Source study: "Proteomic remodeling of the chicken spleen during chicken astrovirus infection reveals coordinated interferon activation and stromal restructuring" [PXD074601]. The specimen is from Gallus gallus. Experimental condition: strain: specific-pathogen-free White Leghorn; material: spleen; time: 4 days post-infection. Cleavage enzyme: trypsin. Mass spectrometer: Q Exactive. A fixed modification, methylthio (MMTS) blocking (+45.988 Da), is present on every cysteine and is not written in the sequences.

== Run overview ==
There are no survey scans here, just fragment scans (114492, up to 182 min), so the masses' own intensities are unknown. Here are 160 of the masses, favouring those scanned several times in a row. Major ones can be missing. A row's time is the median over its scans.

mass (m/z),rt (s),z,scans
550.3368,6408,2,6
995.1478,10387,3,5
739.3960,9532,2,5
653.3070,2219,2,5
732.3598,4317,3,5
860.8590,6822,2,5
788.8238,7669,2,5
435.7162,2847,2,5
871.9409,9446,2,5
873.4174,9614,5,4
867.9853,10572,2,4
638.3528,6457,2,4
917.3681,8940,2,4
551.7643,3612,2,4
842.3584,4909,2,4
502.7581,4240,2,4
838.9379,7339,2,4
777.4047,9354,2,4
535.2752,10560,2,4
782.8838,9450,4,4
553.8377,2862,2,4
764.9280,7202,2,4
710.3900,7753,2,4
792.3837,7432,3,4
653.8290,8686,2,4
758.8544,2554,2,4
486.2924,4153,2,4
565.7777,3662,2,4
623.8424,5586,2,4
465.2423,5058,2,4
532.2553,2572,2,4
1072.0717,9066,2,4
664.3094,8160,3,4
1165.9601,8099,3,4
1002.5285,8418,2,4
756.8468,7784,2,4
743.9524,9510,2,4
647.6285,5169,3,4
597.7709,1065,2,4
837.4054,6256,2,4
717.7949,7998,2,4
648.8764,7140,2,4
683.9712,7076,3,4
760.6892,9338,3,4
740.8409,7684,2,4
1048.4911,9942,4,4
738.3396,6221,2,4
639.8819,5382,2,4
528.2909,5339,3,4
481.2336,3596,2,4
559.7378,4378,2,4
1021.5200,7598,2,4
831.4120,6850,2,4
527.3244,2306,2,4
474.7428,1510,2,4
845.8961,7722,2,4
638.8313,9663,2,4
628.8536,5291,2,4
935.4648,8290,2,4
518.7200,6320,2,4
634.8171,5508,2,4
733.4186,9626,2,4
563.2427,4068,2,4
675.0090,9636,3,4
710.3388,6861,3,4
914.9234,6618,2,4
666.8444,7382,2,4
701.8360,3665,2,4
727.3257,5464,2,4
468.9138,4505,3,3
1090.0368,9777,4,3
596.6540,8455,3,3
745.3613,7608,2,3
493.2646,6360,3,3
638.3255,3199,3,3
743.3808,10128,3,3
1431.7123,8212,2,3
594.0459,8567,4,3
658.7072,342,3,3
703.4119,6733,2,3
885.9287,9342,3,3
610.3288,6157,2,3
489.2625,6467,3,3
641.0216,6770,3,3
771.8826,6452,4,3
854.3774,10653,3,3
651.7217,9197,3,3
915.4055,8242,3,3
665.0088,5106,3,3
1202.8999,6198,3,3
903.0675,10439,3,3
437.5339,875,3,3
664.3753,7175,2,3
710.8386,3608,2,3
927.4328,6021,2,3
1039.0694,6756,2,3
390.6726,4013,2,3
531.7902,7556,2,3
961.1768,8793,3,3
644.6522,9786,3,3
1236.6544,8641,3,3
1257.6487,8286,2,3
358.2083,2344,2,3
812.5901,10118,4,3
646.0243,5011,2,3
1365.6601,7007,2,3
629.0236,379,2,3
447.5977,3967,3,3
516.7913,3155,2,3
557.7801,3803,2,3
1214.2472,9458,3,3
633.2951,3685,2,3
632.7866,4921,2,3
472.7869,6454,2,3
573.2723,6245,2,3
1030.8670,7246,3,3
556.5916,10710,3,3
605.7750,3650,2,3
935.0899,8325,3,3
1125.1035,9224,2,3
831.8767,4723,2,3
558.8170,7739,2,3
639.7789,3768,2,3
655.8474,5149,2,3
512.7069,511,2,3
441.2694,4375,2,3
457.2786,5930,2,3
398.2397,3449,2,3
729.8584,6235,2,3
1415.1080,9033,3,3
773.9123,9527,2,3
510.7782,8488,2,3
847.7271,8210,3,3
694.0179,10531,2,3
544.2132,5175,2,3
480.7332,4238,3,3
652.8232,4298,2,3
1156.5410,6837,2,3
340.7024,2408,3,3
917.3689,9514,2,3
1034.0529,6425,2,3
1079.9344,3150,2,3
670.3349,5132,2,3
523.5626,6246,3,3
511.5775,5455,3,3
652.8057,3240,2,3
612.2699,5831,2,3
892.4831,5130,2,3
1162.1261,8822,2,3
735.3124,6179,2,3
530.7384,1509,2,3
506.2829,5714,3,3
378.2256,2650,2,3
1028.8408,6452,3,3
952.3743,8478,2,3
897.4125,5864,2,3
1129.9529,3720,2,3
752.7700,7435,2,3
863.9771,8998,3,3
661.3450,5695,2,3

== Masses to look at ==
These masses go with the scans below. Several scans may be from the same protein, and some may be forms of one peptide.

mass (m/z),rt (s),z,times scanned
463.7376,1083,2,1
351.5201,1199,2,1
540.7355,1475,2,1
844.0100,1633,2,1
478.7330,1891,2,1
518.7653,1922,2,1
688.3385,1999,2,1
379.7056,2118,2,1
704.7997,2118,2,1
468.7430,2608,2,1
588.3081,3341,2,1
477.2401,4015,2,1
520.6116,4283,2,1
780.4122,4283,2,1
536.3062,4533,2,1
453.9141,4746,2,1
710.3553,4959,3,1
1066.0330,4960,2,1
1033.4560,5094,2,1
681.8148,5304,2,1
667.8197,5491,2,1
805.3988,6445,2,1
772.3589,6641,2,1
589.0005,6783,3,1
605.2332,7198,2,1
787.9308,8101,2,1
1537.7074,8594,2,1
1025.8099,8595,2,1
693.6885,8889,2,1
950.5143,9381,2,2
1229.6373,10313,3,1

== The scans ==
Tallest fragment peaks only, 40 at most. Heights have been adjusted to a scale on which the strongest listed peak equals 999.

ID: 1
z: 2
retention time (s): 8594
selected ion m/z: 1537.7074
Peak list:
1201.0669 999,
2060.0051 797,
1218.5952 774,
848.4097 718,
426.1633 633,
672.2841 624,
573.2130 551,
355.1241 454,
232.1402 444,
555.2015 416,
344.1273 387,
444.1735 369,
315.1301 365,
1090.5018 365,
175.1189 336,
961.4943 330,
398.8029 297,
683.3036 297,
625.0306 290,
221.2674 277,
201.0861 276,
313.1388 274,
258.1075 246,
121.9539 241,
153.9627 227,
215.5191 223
Ions assigned: y1 +R = 175.12; y2 +G = 232.14; y9 = 848.41; y10 +L = 961.49; y12 +QE = 1218.60; b5 = 444.17; b6 +E = 573.21; b7 +V = 672.28; b4-H2O = 355.12; b5-H2O = 426.16; b6-H2O = 555.20; internal AE = 201.09; internal QE = 258.11; internal EGGA = 315.13; internal PMD = 344.13; internal PMDPEI = 683.30
ID: EEGGAEVPMDPEIMEIQQELGSTGSQVGR as its M+1 isotope
Estimated probability: 0.60
Next best: EEGGAEVPMDPEIMEIQ(+0.98)QELGSTGSQVGR, 0.25
A deamidated peptide is hard to tell from a heavier isotope of the unmodified one.
Protein: Bcl-2 homologous antagonist/killer (BAK1, A0A8V1A9Q3)

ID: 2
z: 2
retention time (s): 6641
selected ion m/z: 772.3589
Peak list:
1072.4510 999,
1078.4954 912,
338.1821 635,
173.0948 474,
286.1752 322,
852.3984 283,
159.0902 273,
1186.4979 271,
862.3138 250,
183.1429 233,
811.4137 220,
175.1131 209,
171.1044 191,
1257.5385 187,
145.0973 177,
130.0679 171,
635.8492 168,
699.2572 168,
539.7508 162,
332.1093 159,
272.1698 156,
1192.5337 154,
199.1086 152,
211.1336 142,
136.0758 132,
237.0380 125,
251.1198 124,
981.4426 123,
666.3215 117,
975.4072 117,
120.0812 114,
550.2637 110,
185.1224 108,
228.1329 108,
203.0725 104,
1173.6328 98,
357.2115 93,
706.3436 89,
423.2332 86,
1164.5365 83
Ions assigned: y2 +YR = 338.18; y4 +PD = 550.26; y5 +C = 699.26; y6 +Y = 862.31; y7 +L = 975.41; y8 +P = 1072.45; y9 +N = 1186.50; y10 +A = 1257.54; b2 +TA = 173.09; b3 +L = 286.18; b4 +A = 357.21; a2 = 145.10; Imm-Y = 136.08
ID: TALANPLYCPDYR as its M+1 isotope
Estimated probability: 0.99
Protein: Cytochrome b-c1 complex subunit 2, mitochondrial (UQCRC2, A0A8V0YZL1)

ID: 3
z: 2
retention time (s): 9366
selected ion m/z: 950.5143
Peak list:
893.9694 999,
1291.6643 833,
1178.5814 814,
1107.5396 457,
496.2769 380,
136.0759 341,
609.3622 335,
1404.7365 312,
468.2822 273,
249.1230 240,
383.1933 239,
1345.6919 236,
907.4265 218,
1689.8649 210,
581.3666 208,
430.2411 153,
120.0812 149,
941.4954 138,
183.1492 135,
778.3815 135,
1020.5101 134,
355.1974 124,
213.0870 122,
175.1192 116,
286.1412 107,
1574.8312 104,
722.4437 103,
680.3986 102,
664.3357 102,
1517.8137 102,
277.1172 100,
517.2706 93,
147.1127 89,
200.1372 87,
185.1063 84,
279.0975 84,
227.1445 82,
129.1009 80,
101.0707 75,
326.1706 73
Ions assigned: y1 +R = 175.12; y4 +PAS = 430.24; y5 +S = 517.27; y6 +F = 664.34; y7 +N = 778.38; y8 +E = 907.43; y9 +L = 1020.51; y10 +S = 1107.54; y11 +A = 1178.58; y12 +I = 1291.66; y13 +I = 1404.74; y14 +L = 1517.81; y15 +G = 1574.83; y16 +N(+0.98) = 1689.86; y17^2 +P = 893.97; b3 +LPN(+0.98) = 326.17; b4 +G = 383.19; b5 +L = 496.28; b6 +I = 609.36; b7 +I = 722.44; a2 = 183.15; a4 = 355.20; a5 = 468.28; a6 = 581.37; prec-H2O^2 = 941.50; internal PN(+0.98) = 213.09; internal N(+0.98)GL = 286.14; Imm-F = 120.08
ID: LPN(+0.98)GLIIASLENFSPASR
Estimated probability: 0.99
Protein: Cytochrome b-c1 complex subunit 2, mitochondrial (UQCRC2, A0A8V0YZL1)

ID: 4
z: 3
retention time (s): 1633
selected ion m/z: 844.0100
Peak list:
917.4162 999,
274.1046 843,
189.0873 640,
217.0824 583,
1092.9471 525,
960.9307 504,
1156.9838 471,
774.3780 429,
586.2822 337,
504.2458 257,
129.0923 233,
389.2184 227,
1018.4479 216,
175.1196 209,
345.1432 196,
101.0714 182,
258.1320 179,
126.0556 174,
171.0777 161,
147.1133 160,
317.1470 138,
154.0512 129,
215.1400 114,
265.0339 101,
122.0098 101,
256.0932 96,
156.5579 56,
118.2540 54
Ions assigned: y1 +K = 147.11; y3 +NQ = 389.22; y4 +D = 504.25; y7 +AAQ = 774.38; y17^2 = 917.42; y18^2 +S = 960.93; y19^2 +D = 1018.45; y20^2 +C = 1092.95; y22^2 +GA = 1156.98; b2 +SE = 217.08; b3 +G = 274.10; b4 +A = 345.14; b3-H2O = 256.09; a2 = 189.09; a4 = 317.15; internal CD = 265.03; Imm-Q = 101.07
ID: SEGACDSPSSDKENSSQAAQDNQK as its M+1 isotope
Estimated probability: 0.90
Protein: Tyrosine-protein kinase BAZ1B (BAZ1B, A0A8V1AMK9)

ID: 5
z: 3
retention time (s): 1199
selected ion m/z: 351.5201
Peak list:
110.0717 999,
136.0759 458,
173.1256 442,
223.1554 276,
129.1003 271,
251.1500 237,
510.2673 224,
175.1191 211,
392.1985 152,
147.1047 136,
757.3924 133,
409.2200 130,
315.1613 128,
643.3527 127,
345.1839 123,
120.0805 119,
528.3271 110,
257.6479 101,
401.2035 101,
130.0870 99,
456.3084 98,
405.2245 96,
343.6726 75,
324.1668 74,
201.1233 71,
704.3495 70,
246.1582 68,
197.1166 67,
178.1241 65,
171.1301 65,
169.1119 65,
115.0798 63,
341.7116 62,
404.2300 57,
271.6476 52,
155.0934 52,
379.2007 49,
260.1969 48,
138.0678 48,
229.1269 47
Ions assigned: y1 +R = 175.12; y2 +A = 246.16; y3 +Y = 409.22; y4 +T = 510.27; y5^2 +H = 324.17; y6 +G = 704.35; y7^2 +P = 401.20; b2 +HL = 251.15; b4 +PG = 405.22; b5^2 +H = 271.65; y2-NH3 = 229.13; y5-H2O^2 = 315.16; y6-H2O^2 = 343.67; a2 = 223.16; prec-H2O^3 = 345.18; Imm-H = 110.07; Imm-Y = 136.08
ID: HLPGHTYAR as its M+1 isotope
Estimated probability: 0.99
Protein: Tyrosine-protein kinase BAZ1B (BAZ1B, A0A8V1AMK9)

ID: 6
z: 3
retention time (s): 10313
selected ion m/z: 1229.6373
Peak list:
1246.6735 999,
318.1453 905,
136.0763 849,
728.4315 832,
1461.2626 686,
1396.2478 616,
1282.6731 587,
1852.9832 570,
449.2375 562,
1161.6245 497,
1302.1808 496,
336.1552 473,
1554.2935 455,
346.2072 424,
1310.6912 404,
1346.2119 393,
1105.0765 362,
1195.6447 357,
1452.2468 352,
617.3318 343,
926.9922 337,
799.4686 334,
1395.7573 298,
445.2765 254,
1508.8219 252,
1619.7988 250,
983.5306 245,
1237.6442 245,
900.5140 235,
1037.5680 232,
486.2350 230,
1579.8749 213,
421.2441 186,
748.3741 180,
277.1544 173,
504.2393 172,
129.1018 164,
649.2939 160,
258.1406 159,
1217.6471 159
Ions assigned: y3 +AQK = 346.21; y4 +V = 445.28; y7 +PSV = 728.43; y8 +A = 799.47; y9 +T = 900.51; y10 +H = 1037.57; y12 +GT = 1195.64; y13 +S = 1282.67; y14 +L = 1395.76; y15 +L = 1508.82; y16 +A = 1579.87; y19 +GSE = 1852.98; y19^2 = 926.99; y20^2 +I = 983.53; y22^2 +NE = 1105.08; y23^2 +L = 1161.62; y25^2 +GL = 1246.67; y26^2 +Q = 1310.69; y27^2 +A = 1346.21; y29^2 +ET = 1461.26; y31^2 +SV = 1554.29; b3 +ATY = 336.16; b4 +L = 449.24; y1-H2O = 129.10; y2-NH3 = 258.14; y25-H2O^2 = 1237.64; y26-NH3^2 = 1302.18; y29-H2O^2 = 1452.25; b3-H2O = 318.15; b6-H2O = 649.29; b7-H2O = 748.37; a4 = 421.24; internal YL = 277.15; Imm-Y = 136.08
ID: ATYLMSVETAQGLLNEIGSEALLSGTHTAPSVVAQK
Estimated probability: 0.99
Protein: Cytochrome b-c1 complex subunit 2, mitochondrial (UQCRC2, A0A8V0YZL1)

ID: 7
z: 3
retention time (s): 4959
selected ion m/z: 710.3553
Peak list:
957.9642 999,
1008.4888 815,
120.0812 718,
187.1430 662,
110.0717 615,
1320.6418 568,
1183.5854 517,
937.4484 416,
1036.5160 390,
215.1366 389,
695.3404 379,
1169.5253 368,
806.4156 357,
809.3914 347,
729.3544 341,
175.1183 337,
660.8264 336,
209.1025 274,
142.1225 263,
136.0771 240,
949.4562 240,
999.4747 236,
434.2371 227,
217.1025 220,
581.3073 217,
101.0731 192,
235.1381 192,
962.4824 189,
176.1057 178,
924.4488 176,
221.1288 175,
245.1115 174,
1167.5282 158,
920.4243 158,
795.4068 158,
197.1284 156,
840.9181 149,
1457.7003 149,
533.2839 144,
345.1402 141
Ions assigned: y1 +R = 175.12; y4 +TSA = 434.24; y5 +F = 581.31; y6 +N = 695.34; y7 +N = 809.39; y8 +Q = 937.45; y9 +V = 1036.52; y10 +F = 1183.59; y11 +H = 1320.64; y12 +H = 1457.70; y12^2 = 729.35; y16^2 = 957.96; y17^2 +T = 1008.49; b2 +IT = 215.14; y8-NH3 = 920.42; y14-H2O^2 = 840.92; y16-NH3^2 = 949.46; y17-H2O^2 = 999.47; b2-H2O = 197.13; a2 = 187.14; internal SEQ = 345.14; Imm-H = 110.07; Imm-F = 120.08
ID: ITSEQLHHFVQNNFTSAR
Estimated probability: 0.99
Protein: Cytochrome b-c1 complex subunit 2, mitochondrial (UQCRC2, A0A8V0YZL1)

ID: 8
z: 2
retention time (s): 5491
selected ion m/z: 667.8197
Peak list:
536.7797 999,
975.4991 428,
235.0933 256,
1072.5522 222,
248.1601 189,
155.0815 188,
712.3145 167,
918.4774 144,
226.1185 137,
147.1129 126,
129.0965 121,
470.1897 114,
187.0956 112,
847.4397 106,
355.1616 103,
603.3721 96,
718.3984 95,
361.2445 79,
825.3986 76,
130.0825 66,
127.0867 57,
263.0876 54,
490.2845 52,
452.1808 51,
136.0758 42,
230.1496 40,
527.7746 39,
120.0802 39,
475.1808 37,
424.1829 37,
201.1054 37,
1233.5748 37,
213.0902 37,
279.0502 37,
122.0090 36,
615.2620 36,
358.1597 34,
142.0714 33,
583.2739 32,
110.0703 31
Ions assigned: y1 +K = 147.11; y2 +T = 248.16; y3 +I = 361.24; y4 +E = 490.28; y5 +L = 603.37; y6 +D = 718.40; y7 +E = 847.44; y8 +A = 918.48; y9 +G = 975.50; y10 +P = 1072.55; y10^2 = 536.78; b2 +LC = 263.09; y2-H2O = 230.15; y10-H2O^2 = 527.77; b5-H2O = 470.19; a2 = 235.09; internal PG-CO = 127.09; internal PG = 155.08; internal PGA = 226.12; internal PGAE = 355.16; internal EDL = 358.16; internal PGAEDL = 583.27
ID: LCPGAEDLEITK
Estimated probability: 0.99
Protein: Cytochrome b-c1 complex subunit 2, mitochondrial (UQCRC2, A0A8V0YZL1)

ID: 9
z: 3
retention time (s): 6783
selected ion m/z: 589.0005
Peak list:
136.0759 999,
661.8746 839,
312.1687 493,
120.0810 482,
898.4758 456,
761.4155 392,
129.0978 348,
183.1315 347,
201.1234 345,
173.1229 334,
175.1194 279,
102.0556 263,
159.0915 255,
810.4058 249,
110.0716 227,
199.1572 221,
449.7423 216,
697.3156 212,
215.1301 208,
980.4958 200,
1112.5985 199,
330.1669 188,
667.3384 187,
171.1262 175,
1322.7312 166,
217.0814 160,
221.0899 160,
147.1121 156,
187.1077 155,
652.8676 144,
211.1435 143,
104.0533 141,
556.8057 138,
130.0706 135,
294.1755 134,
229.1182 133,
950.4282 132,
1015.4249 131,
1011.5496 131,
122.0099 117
Ions assigned: y1 +R = 175.12; y7 = 761.42; y8 +H = 898.48; y8^2 = 449.74; y9 +L = 1011.55; y10 +T = 1112.60; y10^2 = 556.81; y12 +PL = 1322.73; y12^2 = 661.87; b2 +LS = 201.12; b3 +E = 330.17; y12-H2O^2 = 652.87; Imm-E = 102.06; Imm-H = 110.07
ID: LSEIPLTLHSASELVR
Estimated probability: 0.99
Protein: Tyrosine-protein kinase BAZ1B (BAZ1B, A0A8V1AMK9)

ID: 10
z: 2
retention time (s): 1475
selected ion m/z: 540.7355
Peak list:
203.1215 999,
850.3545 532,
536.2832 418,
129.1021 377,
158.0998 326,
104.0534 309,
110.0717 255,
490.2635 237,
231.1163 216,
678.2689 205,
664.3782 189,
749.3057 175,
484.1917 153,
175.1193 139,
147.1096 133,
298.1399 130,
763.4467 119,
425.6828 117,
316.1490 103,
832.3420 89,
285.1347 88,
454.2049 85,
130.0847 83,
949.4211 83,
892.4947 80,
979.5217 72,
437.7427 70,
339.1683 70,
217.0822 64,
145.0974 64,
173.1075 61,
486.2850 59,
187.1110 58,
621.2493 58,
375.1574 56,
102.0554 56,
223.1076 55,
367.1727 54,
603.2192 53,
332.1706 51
Ions assigned: y4 = 484.19; y5 +H = 621.25; y6 +G = 678.27; y7 +A = 749.31; y7^2 = 375.16; y8 +T = 850.35; y8^2 = 425.68; y9 +V = 949.42; b2 +MV = 231.12; y1-H2O = 129.10; y1-NH3 = 130.08; y8-H2O = 832.34; a2 = 203.12; internal TAGH = 367.17; Imm-M = 104.05; Imm-H = 110.07
ID: MVTAGHSCTK
Estimated probability: 0.99
Protein: Fructose-bisphosphate aldolase (ALDOA, A0A8V0X091)
Probably mixed in: VSEVKPTYR, charge 2, m/z 539.80; its peaks: y1 = 175.12; b3 = 316.15; y4 = 536.28; y5 = 664.38; y6 = 763.45; y7 = 892.49; y8 = 979.52

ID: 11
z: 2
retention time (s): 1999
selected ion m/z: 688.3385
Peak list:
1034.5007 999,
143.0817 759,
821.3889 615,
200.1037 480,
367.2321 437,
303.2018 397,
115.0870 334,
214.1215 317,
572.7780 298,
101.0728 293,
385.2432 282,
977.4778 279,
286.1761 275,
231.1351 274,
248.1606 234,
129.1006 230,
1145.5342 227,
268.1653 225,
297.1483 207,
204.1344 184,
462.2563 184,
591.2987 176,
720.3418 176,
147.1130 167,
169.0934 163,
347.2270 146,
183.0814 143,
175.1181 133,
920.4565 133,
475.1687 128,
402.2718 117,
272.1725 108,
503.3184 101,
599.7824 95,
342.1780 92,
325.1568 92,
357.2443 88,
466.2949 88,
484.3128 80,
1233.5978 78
Ions assigned: y1 +K = 147.11; y2 +T = 248.16; y3 +V = 347.23; y4 +D = 462.26; y5 +E = 591.30; y6 +E = 720.34; y7 +T = 821.39; y8 +V = 920.46; y9 +G = 977.48; y10 +G = 1034.50; y12 +AQ = 1233.60; b2 +AA = 143.08; b3 +A = 214.12; b4 +Q = 342.18; y1-H2O = 129.10; y2-NH3 = 231.14; y11-NH3 = 1145.53; y11-H2O^2 = 572.78; a2 = 115.09; internal AQ = 200.10; internal TEED = 475.17
ID: AAAQGGVTEEDVTK
Estimated probability: 0.99
Protein: Cytochrome b-c1 complex subunit 2, mitochondrial (UQCRC2, A0A8V0YZL1)

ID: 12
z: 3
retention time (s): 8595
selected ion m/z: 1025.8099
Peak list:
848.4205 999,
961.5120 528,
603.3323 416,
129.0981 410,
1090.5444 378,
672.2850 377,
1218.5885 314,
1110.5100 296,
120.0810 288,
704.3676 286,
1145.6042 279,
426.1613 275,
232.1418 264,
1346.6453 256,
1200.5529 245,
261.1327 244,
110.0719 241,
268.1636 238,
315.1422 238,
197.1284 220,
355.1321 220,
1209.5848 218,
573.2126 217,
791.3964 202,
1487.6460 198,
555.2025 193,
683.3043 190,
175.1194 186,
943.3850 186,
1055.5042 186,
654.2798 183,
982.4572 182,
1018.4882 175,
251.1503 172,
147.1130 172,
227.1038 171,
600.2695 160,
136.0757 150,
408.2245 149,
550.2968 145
Ions assigned: y1 +R = 175.12; y2 +G = 232.14; y6 = 603.33; y7 +T = 704.37; y8 +S = 791.40; y9 +G = 848.42; y10 +L = 961.51; y11 +E = 1090.54; y12 +Q = 1218.59; y13 +Q = 1346.65; b6 = 573.21; b7 +V = 672.29; b5-H2O = 426.16; b6-H2O = 555.20; b7-H2O = 654.28; internal VP = 197.13; internal PE = 227.10; internal PEIME = 600.27; internal PMDPEI = 683.30
ID: EEGGAEVPMDPEIMEIQQELGSTGSQVGR as its M+2 isotope
Estimated probability: 0.90
Protein: Bcl-2 homologous antagonist/killer (BAK1, A0A8V1A9Q3)

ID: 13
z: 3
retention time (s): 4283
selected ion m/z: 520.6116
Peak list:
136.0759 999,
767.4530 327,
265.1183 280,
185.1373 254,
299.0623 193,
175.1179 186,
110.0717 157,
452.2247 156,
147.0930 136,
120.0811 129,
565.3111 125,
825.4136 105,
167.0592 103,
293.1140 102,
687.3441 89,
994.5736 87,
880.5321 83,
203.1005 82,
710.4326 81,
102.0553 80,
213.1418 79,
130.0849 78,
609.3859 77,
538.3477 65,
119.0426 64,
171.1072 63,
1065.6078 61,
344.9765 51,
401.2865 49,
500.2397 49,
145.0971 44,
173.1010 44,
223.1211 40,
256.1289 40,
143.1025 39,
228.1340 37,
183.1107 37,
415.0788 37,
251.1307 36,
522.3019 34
Ions assigned: y1 +R = 175.12; y3 +LL = 401.29; y4 +H = 538.35; y5 +A = 609.39; y6 +T = 710.43; y7 +G = 767.45; y8 +L = 880.53; y9 +N = 994.57; y10 +A = 1065.61; b2 +YE = 293.11; a2 = 265.12; internal TT = 203.10; internal NL = 228.13; Imm-E = 102.06; Imm-H = 110.07; Imm-Y = 136.08
ID: YETTANLGTAHLLR
Estimated probability: 0.99
Protein: Cytochrome b-c1 complex subunit 2, mitochondrial (UQCRC2, A0A8V0YZL1)

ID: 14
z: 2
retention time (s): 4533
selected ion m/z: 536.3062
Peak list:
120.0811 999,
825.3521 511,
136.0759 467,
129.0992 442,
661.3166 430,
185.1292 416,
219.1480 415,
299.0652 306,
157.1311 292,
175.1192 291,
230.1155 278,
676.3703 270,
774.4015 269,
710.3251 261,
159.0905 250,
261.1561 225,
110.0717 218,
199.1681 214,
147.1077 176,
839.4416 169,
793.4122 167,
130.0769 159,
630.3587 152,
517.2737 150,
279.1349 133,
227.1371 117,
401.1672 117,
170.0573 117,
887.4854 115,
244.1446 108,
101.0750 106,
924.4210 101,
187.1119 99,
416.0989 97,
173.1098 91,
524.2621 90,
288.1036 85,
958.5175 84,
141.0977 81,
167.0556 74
Ions assigned: y2 +NK = 261.16; y6 = 661.32; y7 +I = 774.40; y8 +I = 887.49; y9 +A = 958.52; b2 +LA = 185.13; internal IGDD = 401.17
ID: LAIIGDDINK
Estimated probability: 0.99
Protein: Bcl-2 homologous antagonist/killer (BAK1, A0A8V1A9Q3)
Probably mixed in: FVDGEWYR, charge 2, m/z 536.25; its peaks: y1 = 175.12; y3 = 524.26; y5 = 710.33; y6 = 825.35; y7 = 924.42

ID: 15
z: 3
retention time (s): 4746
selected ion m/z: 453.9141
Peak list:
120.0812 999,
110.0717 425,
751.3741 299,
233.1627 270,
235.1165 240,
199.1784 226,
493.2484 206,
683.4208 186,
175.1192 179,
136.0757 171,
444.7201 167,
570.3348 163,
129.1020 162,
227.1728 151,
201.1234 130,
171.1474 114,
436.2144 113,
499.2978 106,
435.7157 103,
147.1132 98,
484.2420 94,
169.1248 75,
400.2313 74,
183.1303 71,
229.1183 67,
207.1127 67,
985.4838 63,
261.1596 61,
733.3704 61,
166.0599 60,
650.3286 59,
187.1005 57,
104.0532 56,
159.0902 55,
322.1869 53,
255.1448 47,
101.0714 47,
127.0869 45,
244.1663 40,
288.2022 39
Ions assigned: y1 +R = 175.12; y2 +F = 322.19; y5 +QEA = 650.33; y6 +T = 751.37; y7^2 +H = 444.72; y8 +P = 985.48; y8^2 = 493.25; b2 +FI = 261.16; y6-H2O = 733.37; y7-H2O^2 = 435.72; y8-H2O^2 = 484.24; a2 = 233.16; Imm-Q = 101.07; Imm-H = 110.07; Imm-F = 120.08; y7-H2O^2 iso1 = 436.21
ID: FIIPHTQEAFR as its M+1 isotope
Estimated probability: 0.99
Protein: Tyrosine-protein kinase BAZ1B (BAZ1B, A0A8V1AMK9)

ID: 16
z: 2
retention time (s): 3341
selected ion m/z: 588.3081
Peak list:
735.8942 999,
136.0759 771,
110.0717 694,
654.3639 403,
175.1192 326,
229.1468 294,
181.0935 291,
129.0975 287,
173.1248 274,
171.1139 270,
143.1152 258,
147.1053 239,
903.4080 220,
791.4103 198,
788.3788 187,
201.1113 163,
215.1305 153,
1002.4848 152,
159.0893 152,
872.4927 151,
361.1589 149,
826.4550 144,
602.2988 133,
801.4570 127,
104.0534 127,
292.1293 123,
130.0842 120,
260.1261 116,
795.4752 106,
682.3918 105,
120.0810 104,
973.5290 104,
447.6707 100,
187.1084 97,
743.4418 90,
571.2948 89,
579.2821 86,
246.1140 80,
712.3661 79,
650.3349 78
Ions assigned: -
ID: unassigned

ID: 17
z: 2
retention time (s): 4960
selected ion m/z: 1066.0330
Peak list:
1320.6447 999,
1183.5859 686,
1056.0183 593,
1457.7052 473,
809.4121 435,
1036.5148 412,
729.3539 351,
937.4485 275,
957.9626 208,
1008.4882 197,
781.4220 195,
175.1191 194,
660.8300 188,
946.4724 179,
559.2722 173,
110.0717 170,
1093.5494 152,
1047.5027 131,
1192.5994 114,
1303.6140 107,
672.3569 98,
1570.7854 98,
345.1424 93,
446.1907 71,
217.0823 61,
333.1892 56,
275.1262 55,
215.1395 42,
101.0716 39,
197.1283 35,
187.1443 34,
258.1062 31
Ions assigned: y1 +R = 175.12; y3 +SA = 333.19; y8 = 937.45; y9 +V = 1036.51; y10 +F = 1183.59; y12 +HH = 1457.71; y12^2 = 729.35; y13 +L = 1570.79; y16^2 +SEQ = 957.96; y17^2 +T = 1008.49; b2 +IT = 215.14; b5 +SEQ = 559.27; b6 +L = 672.36; b7 +H = 809.41; b8 +H = 946.47; b9 +F = 1093.55; b10 +V = 1192.60; y11-NH3 = 1303.61; b2-H2O = 197.13; a2 = 187.14; a7 = 781.42; prec-H2O^2 = 1056.02; internal SE = 217.08; internal EQ = 258.11; internal HH = 275.13; internal SEQ = 345.14; internal TSEQ = 446.19; Imm-Q = 101.07; Imm-H = 110.07
ID: ITSEQLHHFVQNNFTSAR as its M+2 isotope
Estimated probability: 0.99
Protein: Cytochrome b-c1 complex subunit 2, mitochondrial (UQCRC2, A0A8V0YZL1)

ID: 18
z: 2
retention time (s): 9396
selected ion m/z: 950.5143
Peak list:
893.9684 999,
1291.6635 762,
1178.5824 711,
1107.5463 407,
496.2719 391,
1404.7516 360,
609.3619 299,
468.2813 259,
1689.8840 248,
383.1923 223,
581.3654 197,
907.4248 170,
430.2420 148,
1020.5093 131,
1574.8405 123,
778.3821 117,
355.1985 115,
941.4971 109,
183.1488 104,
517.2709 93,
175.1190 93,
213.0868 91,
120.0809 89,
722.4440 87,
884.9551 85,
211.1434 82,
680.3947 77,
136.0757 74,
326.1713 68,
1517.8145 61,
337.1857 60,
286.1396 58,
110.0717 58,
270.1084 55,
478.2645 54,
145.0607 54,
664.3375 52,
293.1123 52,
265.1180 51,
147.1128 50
The same precursor as scan 3. Shared peaks include that scan's y10, y11, y12, y13, y14, y15, y16 and y17^2.
Ions assigned: y1 +R = 175.12; y4 +PAS = 430.24; y5 +S = 517.27; y6 +F = 664.34; y7 +N = 778.38; y8 +E = 907.42; y9 +L = 1020.51; y10 +S = 1107.55; y11 +A = 1178.58; y12 +I = 1291.66; y13 +I = 1404.75; y14 +L = 1517.81; y15 +G = 1574.84; y16 +N(+0.98) = 1689.88; y17^2 +P = 893.97; b2 +LP = 211.14; b3 +N(+0.98) = 326.17; b4 +G = 383.19; b5 +L = 496.27; b6 +I = 609.36; b7 +I = 722.44; y17-H2O^2 = 884.96; b5-H2O = 478.26; a2 = 183.15; a4 = 355.20; a5 = 468.28; a6 = 581.37; prec-H2O^2 = 941.50; internal PN(+0.98) = 213.09; internal PN(+0.98)G = 270.11; internal N(+0.98)GL = 286.14; Imm-F = 120.08
ID: LPN(+0.98)GLIIASLENFSPASR
Estimated probability: 0.99
Protein: Cytochrome b-c1 complex subunit 2, mitochondrial (UQCRC2, A0A8V0YZL1)

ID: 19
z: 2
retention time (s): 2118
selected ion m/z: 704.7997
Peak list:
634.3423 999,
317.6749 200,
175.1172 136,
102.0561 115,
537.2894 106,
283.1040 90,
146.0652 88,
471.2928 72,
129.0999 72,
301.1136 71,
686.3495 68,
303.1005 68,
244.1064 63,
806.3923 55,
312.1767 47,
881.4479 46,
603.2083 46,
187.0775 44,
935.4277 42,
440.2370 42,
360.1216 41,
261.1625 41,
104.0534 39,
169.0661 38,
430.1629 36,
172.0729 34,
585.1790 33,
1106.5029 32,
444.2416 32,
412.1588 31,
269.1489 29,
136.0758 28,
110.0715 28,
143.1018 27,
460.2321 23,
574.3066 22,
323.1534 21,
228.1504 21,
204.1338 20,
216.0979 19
Ions assigned: y1 +R = 175.12; y2 +H = 312.18; y4 +GA = 440.24; y5 +P = 537.29; y6 +P = 634.34; y6^2 = 317.67; y8 +GD = 806.39; y9 +E = 935.43; y11 +GN = 1106.50; b2 +(+42.01)-ME = 303.10; b3 +G = 360.12; b5 +NE = 603.21; a1 = 146.07; internal GN = 172.07; internal EGN-H2O = 283.10; internal EGN = 301.11; internal PPGAH = 460.23; Imm-E = 102.06; Imm-M = 104.05; Imm-H = 110.07
ID: (+42.01)-MEGNEGDPPGAHR
Estimated probability: 0.99
Protein: Bcl-2 homologous antagonist/killer (BAK1, A0A8V1A9Q3)

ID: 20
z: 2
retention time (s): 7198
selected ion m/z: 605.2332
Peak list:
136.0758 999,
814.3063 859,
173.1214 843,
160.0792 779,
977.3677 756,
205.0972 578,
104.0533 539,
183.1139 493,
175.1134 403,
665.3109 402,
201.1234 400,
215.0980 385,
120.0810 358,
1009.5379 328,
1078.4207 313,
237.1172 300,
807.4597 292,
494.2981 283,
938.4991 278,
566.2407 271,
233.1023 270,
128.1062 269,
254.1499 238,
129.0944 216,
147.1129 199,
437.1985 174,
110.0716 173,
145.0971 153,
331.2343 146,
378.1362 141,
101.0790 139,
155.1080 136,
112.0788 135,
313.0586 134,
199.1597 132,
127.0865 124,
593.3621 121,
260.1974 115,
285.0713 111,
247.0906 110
Ions assigned: y3 +CLR = 437.20; y4 +E = 566.24; y5 +V = 665.31; y6 +C = 814.31; y7 +Y = 977.37; y8 +T = 1078.42; a2 = 205.10; Imm-M = 104.05; Imm-Y = 136.08
ID: MTYCVECLR
Estimated probability: 0.99
Protein: Cytochrome b-c1 complex subunit 2, mitochondrial (UQCRC2, A0A8V0YZL1)

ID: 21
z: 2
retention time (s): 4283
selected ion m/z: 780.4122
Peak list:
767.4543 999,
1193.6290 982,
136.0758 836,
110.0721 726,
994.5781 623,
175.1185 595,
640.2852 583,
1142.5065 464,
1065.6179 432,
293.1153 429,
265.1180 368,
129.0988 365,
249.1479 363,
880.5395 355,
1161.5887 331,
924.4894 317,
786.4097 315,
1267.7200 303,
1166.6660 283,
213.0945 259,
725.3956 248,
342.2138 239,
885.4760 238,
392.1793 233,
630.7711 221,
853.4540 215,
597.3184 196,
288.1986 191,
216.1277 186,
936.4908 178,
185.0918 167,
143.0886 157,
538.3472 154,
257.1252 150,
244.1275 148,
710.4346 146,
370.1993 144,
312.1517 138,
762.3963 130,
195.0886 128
Same neutral mass as scan 13, at another charge and at about the same time. Recurring here: scan 13's b2, y1, y4, y6, y7, y8, y9 and y10.
Ions assigned: y1 +R = 175.12; y2 +L = 288.20; y4 +HL = 538.35; y6 +TA = 710.43; y7 +G = 767.45; y8 +L = 880.54; y9 +N = 994.58; y10 +A = 1065.62; y11 +T = 1166.67; y12 +T = 1267.72; b2 +YE = 293.12; b11-NH3 = 1142.51; a2 = 265.12; Imm-H = 110.07; Imm-Y = 136.08
ID: YETTANLGTAHLLR
Estimated probability: 0.99
Protein: Cytochrome b-c1 complex subunit 2, mitochondrial (UQCRC2, A0A8V0YZL1)

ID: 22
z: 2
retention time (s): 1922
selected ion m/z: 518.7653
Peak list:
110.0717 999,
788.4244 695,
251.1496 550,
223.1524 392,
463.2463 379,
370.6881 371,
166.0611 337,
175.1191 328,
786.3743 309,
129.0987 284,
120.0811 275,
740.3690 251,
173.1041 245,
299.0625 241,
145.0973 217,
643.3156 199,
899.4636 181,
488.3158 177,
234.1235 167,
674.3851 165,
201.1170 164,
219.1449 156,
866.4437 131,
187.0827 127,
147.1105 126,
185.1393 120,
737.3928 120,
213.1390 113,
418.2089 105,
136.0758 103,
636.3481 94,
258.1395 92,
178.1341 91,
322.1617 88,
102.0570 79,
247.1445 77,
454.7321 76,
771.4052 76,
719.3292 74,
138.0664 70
Ions assigned: y1 +R = 175.12; y6 = 786.37; y7 +L = 899.46; b2 +HL = 251.15; y3-NH3 = 418.21; a2 = 223.15; Imm-H = 110.07; Imm-Y = 136.08
ID: HLTSYPYR
Estimated probability: 0.90
Protein: NEK6-subfamily protein kinase (NEK6, A0A8V1AM83)

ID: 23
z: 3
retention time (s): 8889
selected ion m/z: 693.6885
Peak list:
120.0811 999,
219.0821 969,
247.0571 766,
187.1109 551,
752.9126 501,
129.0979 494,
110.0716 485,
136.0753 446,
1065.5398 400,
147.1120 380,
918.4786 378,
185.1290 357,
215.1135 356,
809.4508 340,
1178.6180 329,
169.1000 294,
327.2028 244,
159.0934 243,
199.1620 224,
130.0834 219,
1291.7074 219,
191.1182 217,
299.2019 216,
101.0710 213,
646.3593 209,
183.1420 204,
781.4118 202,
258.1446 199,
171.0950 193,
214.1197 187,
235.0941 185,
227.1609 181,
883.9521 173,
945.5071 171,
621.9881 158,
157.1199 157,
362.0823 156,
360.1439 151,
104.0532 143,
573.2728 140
Ions assigned: y1 +K = 147.11; y6 = 781.41; y7 +H = 918.48; y8 +F = 1065.54; y9 +L = 1178.62; y10 +I = 1291.71; y10^2 = 646.36; y13^2 +GGV = 752.91; y14^2 +I = 809.45; y15^2 +C = 883.95; y16^3 +P = 621.99; y2-NH3 = 258.14; a2 = 187.11; internal GGV = 214.12; internal PC = 247.06; internal IGGV = 327.20; internal PCI = 360.14; internal DPC = 362.08; Imm-Q = 101.07; Imm-H = 110.07; Imm-F = 120.08; Imm-Y = 136.08
ID: VDPCIGGVILFHETLYQK as its M+1 isotope
Estimated probability: 0.99
Protein: Fructose-bisphosphate aldolase (ALDOA, A0A8V0X091)

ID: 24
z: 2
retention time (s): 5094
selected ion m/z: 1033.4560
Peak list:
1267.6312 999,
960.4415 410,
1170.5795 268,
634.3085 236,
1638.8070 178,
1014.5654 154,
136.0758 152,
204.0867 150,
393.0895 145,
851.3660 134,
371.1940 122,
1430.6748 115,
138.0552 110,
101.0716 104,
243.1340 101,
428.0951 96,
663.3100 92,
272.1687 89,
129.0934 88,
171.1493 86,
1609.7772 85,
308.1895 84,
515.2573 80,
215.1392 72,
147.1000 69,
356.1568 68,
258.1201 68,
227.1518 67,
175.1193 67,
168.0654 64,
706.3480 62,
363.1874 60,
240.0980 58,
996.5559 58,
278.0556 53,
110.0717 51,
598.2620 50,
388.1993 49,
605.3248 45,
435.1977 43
Ions assigned: y3 +SEK = 363.19; y5 +HY = 663.31; y8 +PAE = 960.44; y10 +PL = 1170.58; y11 +P = 1267.63; b2 +IE = 243.13; b3 +Q = 371.19; a2 = 215.14; internal QCD = 393.09; internal CDY = 428.10; internal PAEH = 435.20; internal PAEHY = 598.26; internal PPLPAE = 605.32; Imm-Q = 101.07; Imm-H = 110.07; Imm-Y = 136.08
ID: IEQCDYPPLPAEHYSEK as its M+1 isotope
Estimated probability: 0.99
Protein: NEK6-subfamily protein kinase (NEK6, A0A8V1AM83)

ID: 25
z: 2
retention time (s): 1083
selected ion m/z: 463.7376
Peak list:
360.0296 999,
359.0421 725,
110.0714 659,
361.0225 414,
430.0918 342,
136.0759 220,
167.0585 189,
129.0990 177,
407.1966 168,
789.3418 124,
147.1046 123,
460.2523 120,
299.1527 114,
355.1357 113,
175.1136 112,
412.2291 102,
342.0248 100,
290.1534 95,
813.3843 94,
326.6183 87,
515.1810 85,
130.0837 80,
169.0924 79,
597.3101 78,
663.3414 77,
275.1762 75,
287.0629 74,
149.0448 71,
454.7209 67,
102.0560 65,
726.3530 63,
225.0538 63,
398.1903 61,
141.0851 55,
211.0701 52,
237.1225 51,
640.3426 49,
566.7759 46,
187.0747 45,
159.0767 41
Ions assigned: y4 = 460.25; y5 +H = 597.31; y6 +E = 726.35; y7 +S = 813.38; y7^2 = 407.20; y5-H2O^2 = 290.15; y7-H2O^2 = 398.19; Imm-E = 102.06; Imm-H = 110.07
ID: ISEHTPSR
Estimated probability: 0.99
Protein: Fructose-bisphosphate aldolase (ALDOA, A0A8V0X091)

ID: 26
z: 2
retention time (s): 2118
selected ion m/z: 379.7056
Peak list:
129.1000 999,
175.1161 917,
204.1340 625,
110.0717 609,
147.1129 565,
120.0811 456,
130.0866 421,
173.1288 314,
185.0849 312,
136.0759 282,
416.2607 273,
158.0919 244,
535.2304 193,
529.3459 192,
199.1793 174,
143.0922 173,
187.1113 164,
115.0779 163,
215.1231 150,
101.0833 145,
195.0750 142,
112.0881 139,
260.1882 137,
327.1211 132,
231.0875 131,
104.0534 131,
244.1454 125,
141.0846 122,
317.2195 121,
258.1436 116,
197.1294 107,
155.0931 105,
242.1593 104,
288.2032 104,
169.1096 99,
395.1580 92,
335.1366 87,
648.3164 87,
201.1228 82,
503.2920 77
Ions assigned: -
ID: unassigned

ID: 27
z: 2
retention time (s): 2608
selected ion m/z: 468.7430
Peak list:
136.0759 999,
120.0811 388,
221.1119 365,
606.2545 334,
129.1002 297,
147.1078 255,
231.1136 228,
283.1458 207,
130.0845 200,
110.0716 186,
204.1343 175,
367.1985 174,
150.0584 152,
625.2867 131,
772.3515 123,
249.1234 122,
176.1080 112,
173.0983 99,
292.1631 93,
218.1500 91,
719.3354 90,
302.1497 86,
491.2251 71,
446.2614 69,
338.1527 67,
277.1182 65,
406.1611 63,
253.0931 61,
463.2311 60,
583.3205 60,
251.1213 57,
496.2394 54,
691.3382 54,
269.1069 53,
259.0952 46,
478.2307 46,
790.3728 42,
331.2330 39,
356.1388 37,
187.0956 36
Ions assigned: y2 +AK = 218.15; y3 +I = 331.23; y4 +D = 446.26; y5 +H = 583.32; y5^2 = 292.16; b4 = 491.23; b5 +D = 606.25; b6 +I = 719.34; b7 +A = 790.37; y1-NH3 = 130.08; a4 = 463.23; a6 = 691.34; Imm-H = 110.07
ID: (-17.03)-QELHDIAK
Estimated probability: 0.99
Protein: Fructose-bisphosphate aldolase (ALDOA, A0A8V0X091)

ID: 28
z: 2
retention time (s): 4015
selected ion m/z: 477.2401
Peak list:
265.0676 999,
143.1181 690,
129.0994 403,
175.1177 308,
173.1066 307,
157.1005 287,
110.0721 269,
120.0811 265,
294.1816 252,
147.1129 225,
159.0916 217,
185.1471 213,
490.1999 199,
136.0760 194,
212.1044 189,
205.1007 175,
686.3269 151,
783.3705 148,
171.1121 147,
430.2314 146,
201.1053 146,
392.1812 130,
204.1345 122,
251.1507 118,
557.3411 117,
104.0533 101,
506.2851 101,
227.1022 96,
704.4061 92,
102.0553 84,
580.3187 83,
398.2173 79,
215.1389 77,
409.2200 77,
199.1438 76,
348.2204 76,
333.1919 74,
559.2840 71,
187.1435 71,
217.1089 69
Ions assigned: y1 +K = 147.11; y2 +F = 294.18; y5 +NYD = 686.33; y6 +P = 783.37; y6^2 = 392.18; b2 +GI = 171.11; a2 = 143.12; Imm-F = 120.08; Imm-Y = 136.08
ID: GIPNYDFK
Estimated probability: 0.95
Protein: Ubiquitin recognition factor in ER-associated degradation protein 1 (UFD1, A0A8V0ZZT4)

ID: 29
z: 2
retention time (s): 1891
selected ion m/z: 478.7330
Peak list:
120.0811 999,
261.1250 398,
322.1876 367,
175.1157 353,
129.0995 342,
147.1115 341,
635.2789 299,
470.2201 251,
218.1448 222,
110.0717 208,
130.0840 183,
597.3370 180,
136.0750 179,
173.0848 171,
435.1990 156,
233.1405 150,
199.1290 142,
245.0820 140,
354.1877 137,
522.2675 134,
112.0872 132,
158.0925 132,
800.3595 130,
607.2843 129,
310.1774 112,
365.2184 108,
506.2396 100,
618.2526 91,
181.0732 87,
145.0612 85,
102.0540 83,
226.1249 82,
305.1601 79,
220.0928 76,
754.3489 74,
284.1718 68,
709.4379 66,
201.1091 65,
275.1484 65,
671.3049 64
Ions assigned: y2 +FR = 322.19; y4 +AE = 522.27; y6 +YD = 800.36; b3 +RYD = 435.20; b4 +A = 506.24; b5 +E = 635.28; y1-NH3 = 158.09; y2-NH3 = 305.16; b5-NH3 = 618.25; a5 = 607.28; prec-NH3^2 = 470.22; Imm-E = 102.05; Imm-R-NH3 = 112.09; Imm-F = 120.08; Imm-Y = 136.08
ID: RYDAEFR
Estimated probability: 0.99
Protein: Bcl-2 homologous antagonist/killer (BAK1, A0A8V1A9Q3)

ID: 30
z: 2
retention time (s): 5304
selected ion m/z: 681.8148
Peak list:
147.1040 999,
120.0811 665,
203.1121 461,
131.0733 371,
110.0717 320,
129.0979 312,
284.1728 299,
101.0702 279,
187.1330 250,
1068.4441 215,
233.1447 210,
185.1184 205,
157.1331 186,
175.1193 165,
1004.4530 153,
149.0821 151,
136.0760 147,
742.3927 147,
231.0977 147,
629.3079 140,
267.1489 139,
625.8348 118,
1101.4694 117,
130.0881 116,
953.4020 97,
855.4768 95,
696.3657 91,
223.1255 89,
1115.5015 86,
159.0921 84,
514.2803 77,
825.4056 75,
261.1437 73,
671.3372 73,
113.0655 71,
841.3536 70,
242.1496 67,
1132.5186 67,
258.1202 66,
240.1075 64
Ions assigned: y2 +HK = 284.17; y4 +MV = 514.28; y5 +D = 629.31; y6 +I = 742.39; y7 +L = 855.48; b2 +TE = 231.10; y1-NH3 = 130.09; y2-NH3 = 267.15; y9-NH3 = 1115.50; Imm-Q = 101.07; Imm-H = 110.07
ID: TEQCLIDMVHK
Estimated probability: 0.99
Protein: Tyrosine-protein kinase BAZ1B (BAZ1B, A0A8V1AMK9)

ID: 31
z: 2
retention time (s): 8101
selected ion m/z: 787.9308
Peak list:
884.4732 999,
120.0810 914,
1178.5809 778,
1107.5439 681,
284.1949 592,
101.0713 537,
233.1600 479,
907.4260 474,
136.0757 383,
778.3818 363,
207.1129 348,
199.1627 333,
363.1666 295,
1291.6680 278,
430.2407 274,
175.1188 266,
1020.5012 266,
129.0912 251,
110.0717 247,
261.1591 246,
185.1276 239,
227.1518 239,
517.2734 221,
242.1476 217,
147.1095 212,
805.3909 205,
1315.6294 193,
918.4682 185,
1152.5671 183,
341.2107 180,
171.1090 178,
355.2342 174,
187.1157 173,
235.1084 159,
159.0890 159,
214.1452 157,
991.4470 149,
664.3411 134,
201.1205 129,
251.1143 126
Against scan 3, the neutral mass is about 325.17 Da lighter. The peaks in common include that scan's y5, y6, y7, y8, y9, y10, y11 and y12. Shifted by that mass: scan 3's b6 to 284.19 (b3 here).
Ions assigned: y1 +R = 175.12; y4 +PAS = 430.24; y5 +S = 517.27; y6 +F = 664.34; y7 +N = 778.38; y8 +E = 907.43; y9 +L = 1020.50; y10 +S = 1107.54; y11 +A = 1178.58; y12 +I = 1291.67; b3 +GLI = 284.19; internal IA = 185.13; internal FS-CO = 207.11; internal FS = 235.11; Imm-F = 120.08
ID: GLIIASLENFSPASR
Estimated probability: 0.99
Protein: Cytochrome b-c1 complex subunit 2, mitochondrial (UQCRC2, A0A8V0YZL1)

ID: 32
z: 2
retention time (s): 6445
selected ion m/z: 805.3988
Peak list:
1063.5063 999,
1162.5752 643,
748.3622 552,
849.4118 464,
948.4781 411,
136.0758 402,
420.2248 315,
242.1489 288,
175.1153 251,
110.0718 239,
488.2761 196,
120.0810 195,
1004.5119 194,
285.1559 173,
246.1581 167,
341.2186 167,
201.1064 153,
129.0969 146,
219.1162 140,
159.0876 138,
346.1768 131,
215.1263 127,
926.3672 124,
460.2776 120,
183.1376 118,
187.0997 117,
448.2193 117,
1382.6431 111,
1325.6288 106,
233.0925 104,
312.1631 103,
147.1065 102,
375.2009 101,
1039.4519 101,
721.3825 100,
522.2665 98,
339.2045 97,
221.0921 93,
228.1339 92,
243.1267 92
Ions assigned: y2 +AR = 246.16; y3 +E = 375.20; y4 +F = 522.27; y6 +PE = 748.36; y7 +T = 849.41; y8 +V = 948.48; y9 +D = 1063.51; y10 +V = 1162.58; y11 +Y = 1325.63; b3 +GGL = 228.13; b4 +G = 285.16; b5 +Y = 448.22; a5 = 420.22; internal GY = 221.09; Imm-F = 120.08; Imm-Y = 136.08
ID: GGLGYVDVTPEFEAR
Estimated probability: 0.99
Protein: Tyrosine-protein kinase BAZ1B (BAZ1B, A0A8V1AMK9)

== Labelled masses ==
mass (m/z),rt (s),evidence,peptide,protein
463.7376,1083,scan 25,ISEHTPSR,ALDOA
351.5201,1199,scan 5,HLPGHTYAR as its M+1 isotope,BAZ1B
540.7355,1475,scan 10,MVTAGHSCTK,ALDOA
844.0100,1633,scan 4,SEGACDSPSSDKENSSQAAQDNQK as its M+1 isotope,BAZ1B
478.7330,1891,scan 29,RYDAEFR,BAK1
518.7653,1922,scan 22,HLTSYPYR,NEK6
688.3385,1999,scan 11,AAAQGGVTEEDVTK,UQCRC2
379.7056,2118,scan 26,unknown,-
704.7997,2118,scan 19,(+42.01)-MEGNEGDPPGAHR,BAK1
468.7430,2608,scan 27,(-17.03)-QELHDIAK,ALDOA
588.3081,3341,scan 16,unknown,-
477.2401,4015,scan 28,GIPNYDFK,UFD1
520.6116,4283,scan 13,YETTANLGTAHLLR,UQCRC2
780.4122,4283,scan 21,YETTANLGTAHLLR,UQCRC2
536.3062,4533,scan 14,LAIIGDDINK,BAK1
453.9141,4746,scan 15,FIIPHTQEAFR as its M+1 isotope,BAZ1B
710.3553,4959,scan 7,ITSEQLHHFVQNNFTSAR,UQCRC2
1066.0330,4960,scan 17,ITSEQLHHFVQNNFTSAR as its M+2 isotope,UQCRC2
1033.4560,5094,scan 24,IEQCDYPPLPAEHYSEK as its M+1 isotope,NEK6
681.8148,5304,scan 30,TEQCLIDMVHK,BAZ1B
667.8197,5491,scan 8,LCPGAEDLEITK,UQCRC2
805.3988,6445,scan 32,GGLGYVDVTPEFEAR,BAZ1B
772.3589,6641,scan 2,TALANPLYCPDYR as its M+1 isotope,UQCRC2
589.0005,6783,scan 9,LSEIPLTLHSASELVR,BAZ1B
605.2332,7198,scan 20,MTYCVECLR,UQCRC2
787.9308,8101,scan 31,GLIIASLENFSPASR,UQCRC2
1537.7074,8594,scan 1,EEGGAEVPMDPEIMEIQQELGSTGSQVGR as its M+1 isotope (uncertain),BAK1
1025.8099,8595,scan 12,EEGGAEVPMDPEIMEIQQELGSTGSQVGR as its M+2 isotope,BAK1
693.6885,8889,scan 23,VDPCIGGVILFHETLYQK as its M+1 isotope,ALDOA
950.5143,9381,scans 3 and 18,LPN(+0.98)GLIIASLENFSPASR,UQCRC2
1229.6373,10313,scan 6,ATYLMSVETAQGLLNEIGSEALLSGTHTAPSVVAQK,UQCRC2

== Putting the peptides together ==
- Scans 1, 12, 14, 19 and 29: 4 peptides of Bcl-2 homologous antagonist/killer (BAK1, A0A8V1A9Q3). These scans cover residues 59-71, 111-139 and 141-157 of its 274 residues.
- Scans 2, 3, 6, 7, 8, 11, 13, 17, 18, 20, 21 and 31: 9 peptides of Cytochrome b-c1 complex subunit 2, mitochondrial (UQCRC2, A0A8V0YZL1). These scans cover residues 68-97, 108-121, 156-164, 221-233, 237-254, 397-410 and 417-452 of its 490 residues.
- Scans 4, 5, 9, 15, 30 and 32: 6 peptides of Tyrosine-protein kinase BAZ1B (BAZ1B, A0A8V1AMK9). These scans cover residues 25-35, 154-177, 674-689, 1068-1082 and 1435-1454 of its 1489 residues.
- Scans 10, 23, 25 and 27: 4 peptides of Fructose-bisphosphate aldolase (ALDOA, A0A8V0X091). These scans cover residues 14-21, 70-87, 154-161 and 233-242 of its 300 residues.
- Scans 22 and 24: 2 peptides of NEK6-subfamily protein kinase (NEK6, A0A8V1AM83). These scans cover residues 78-85 and 307-323 of its 359 residues.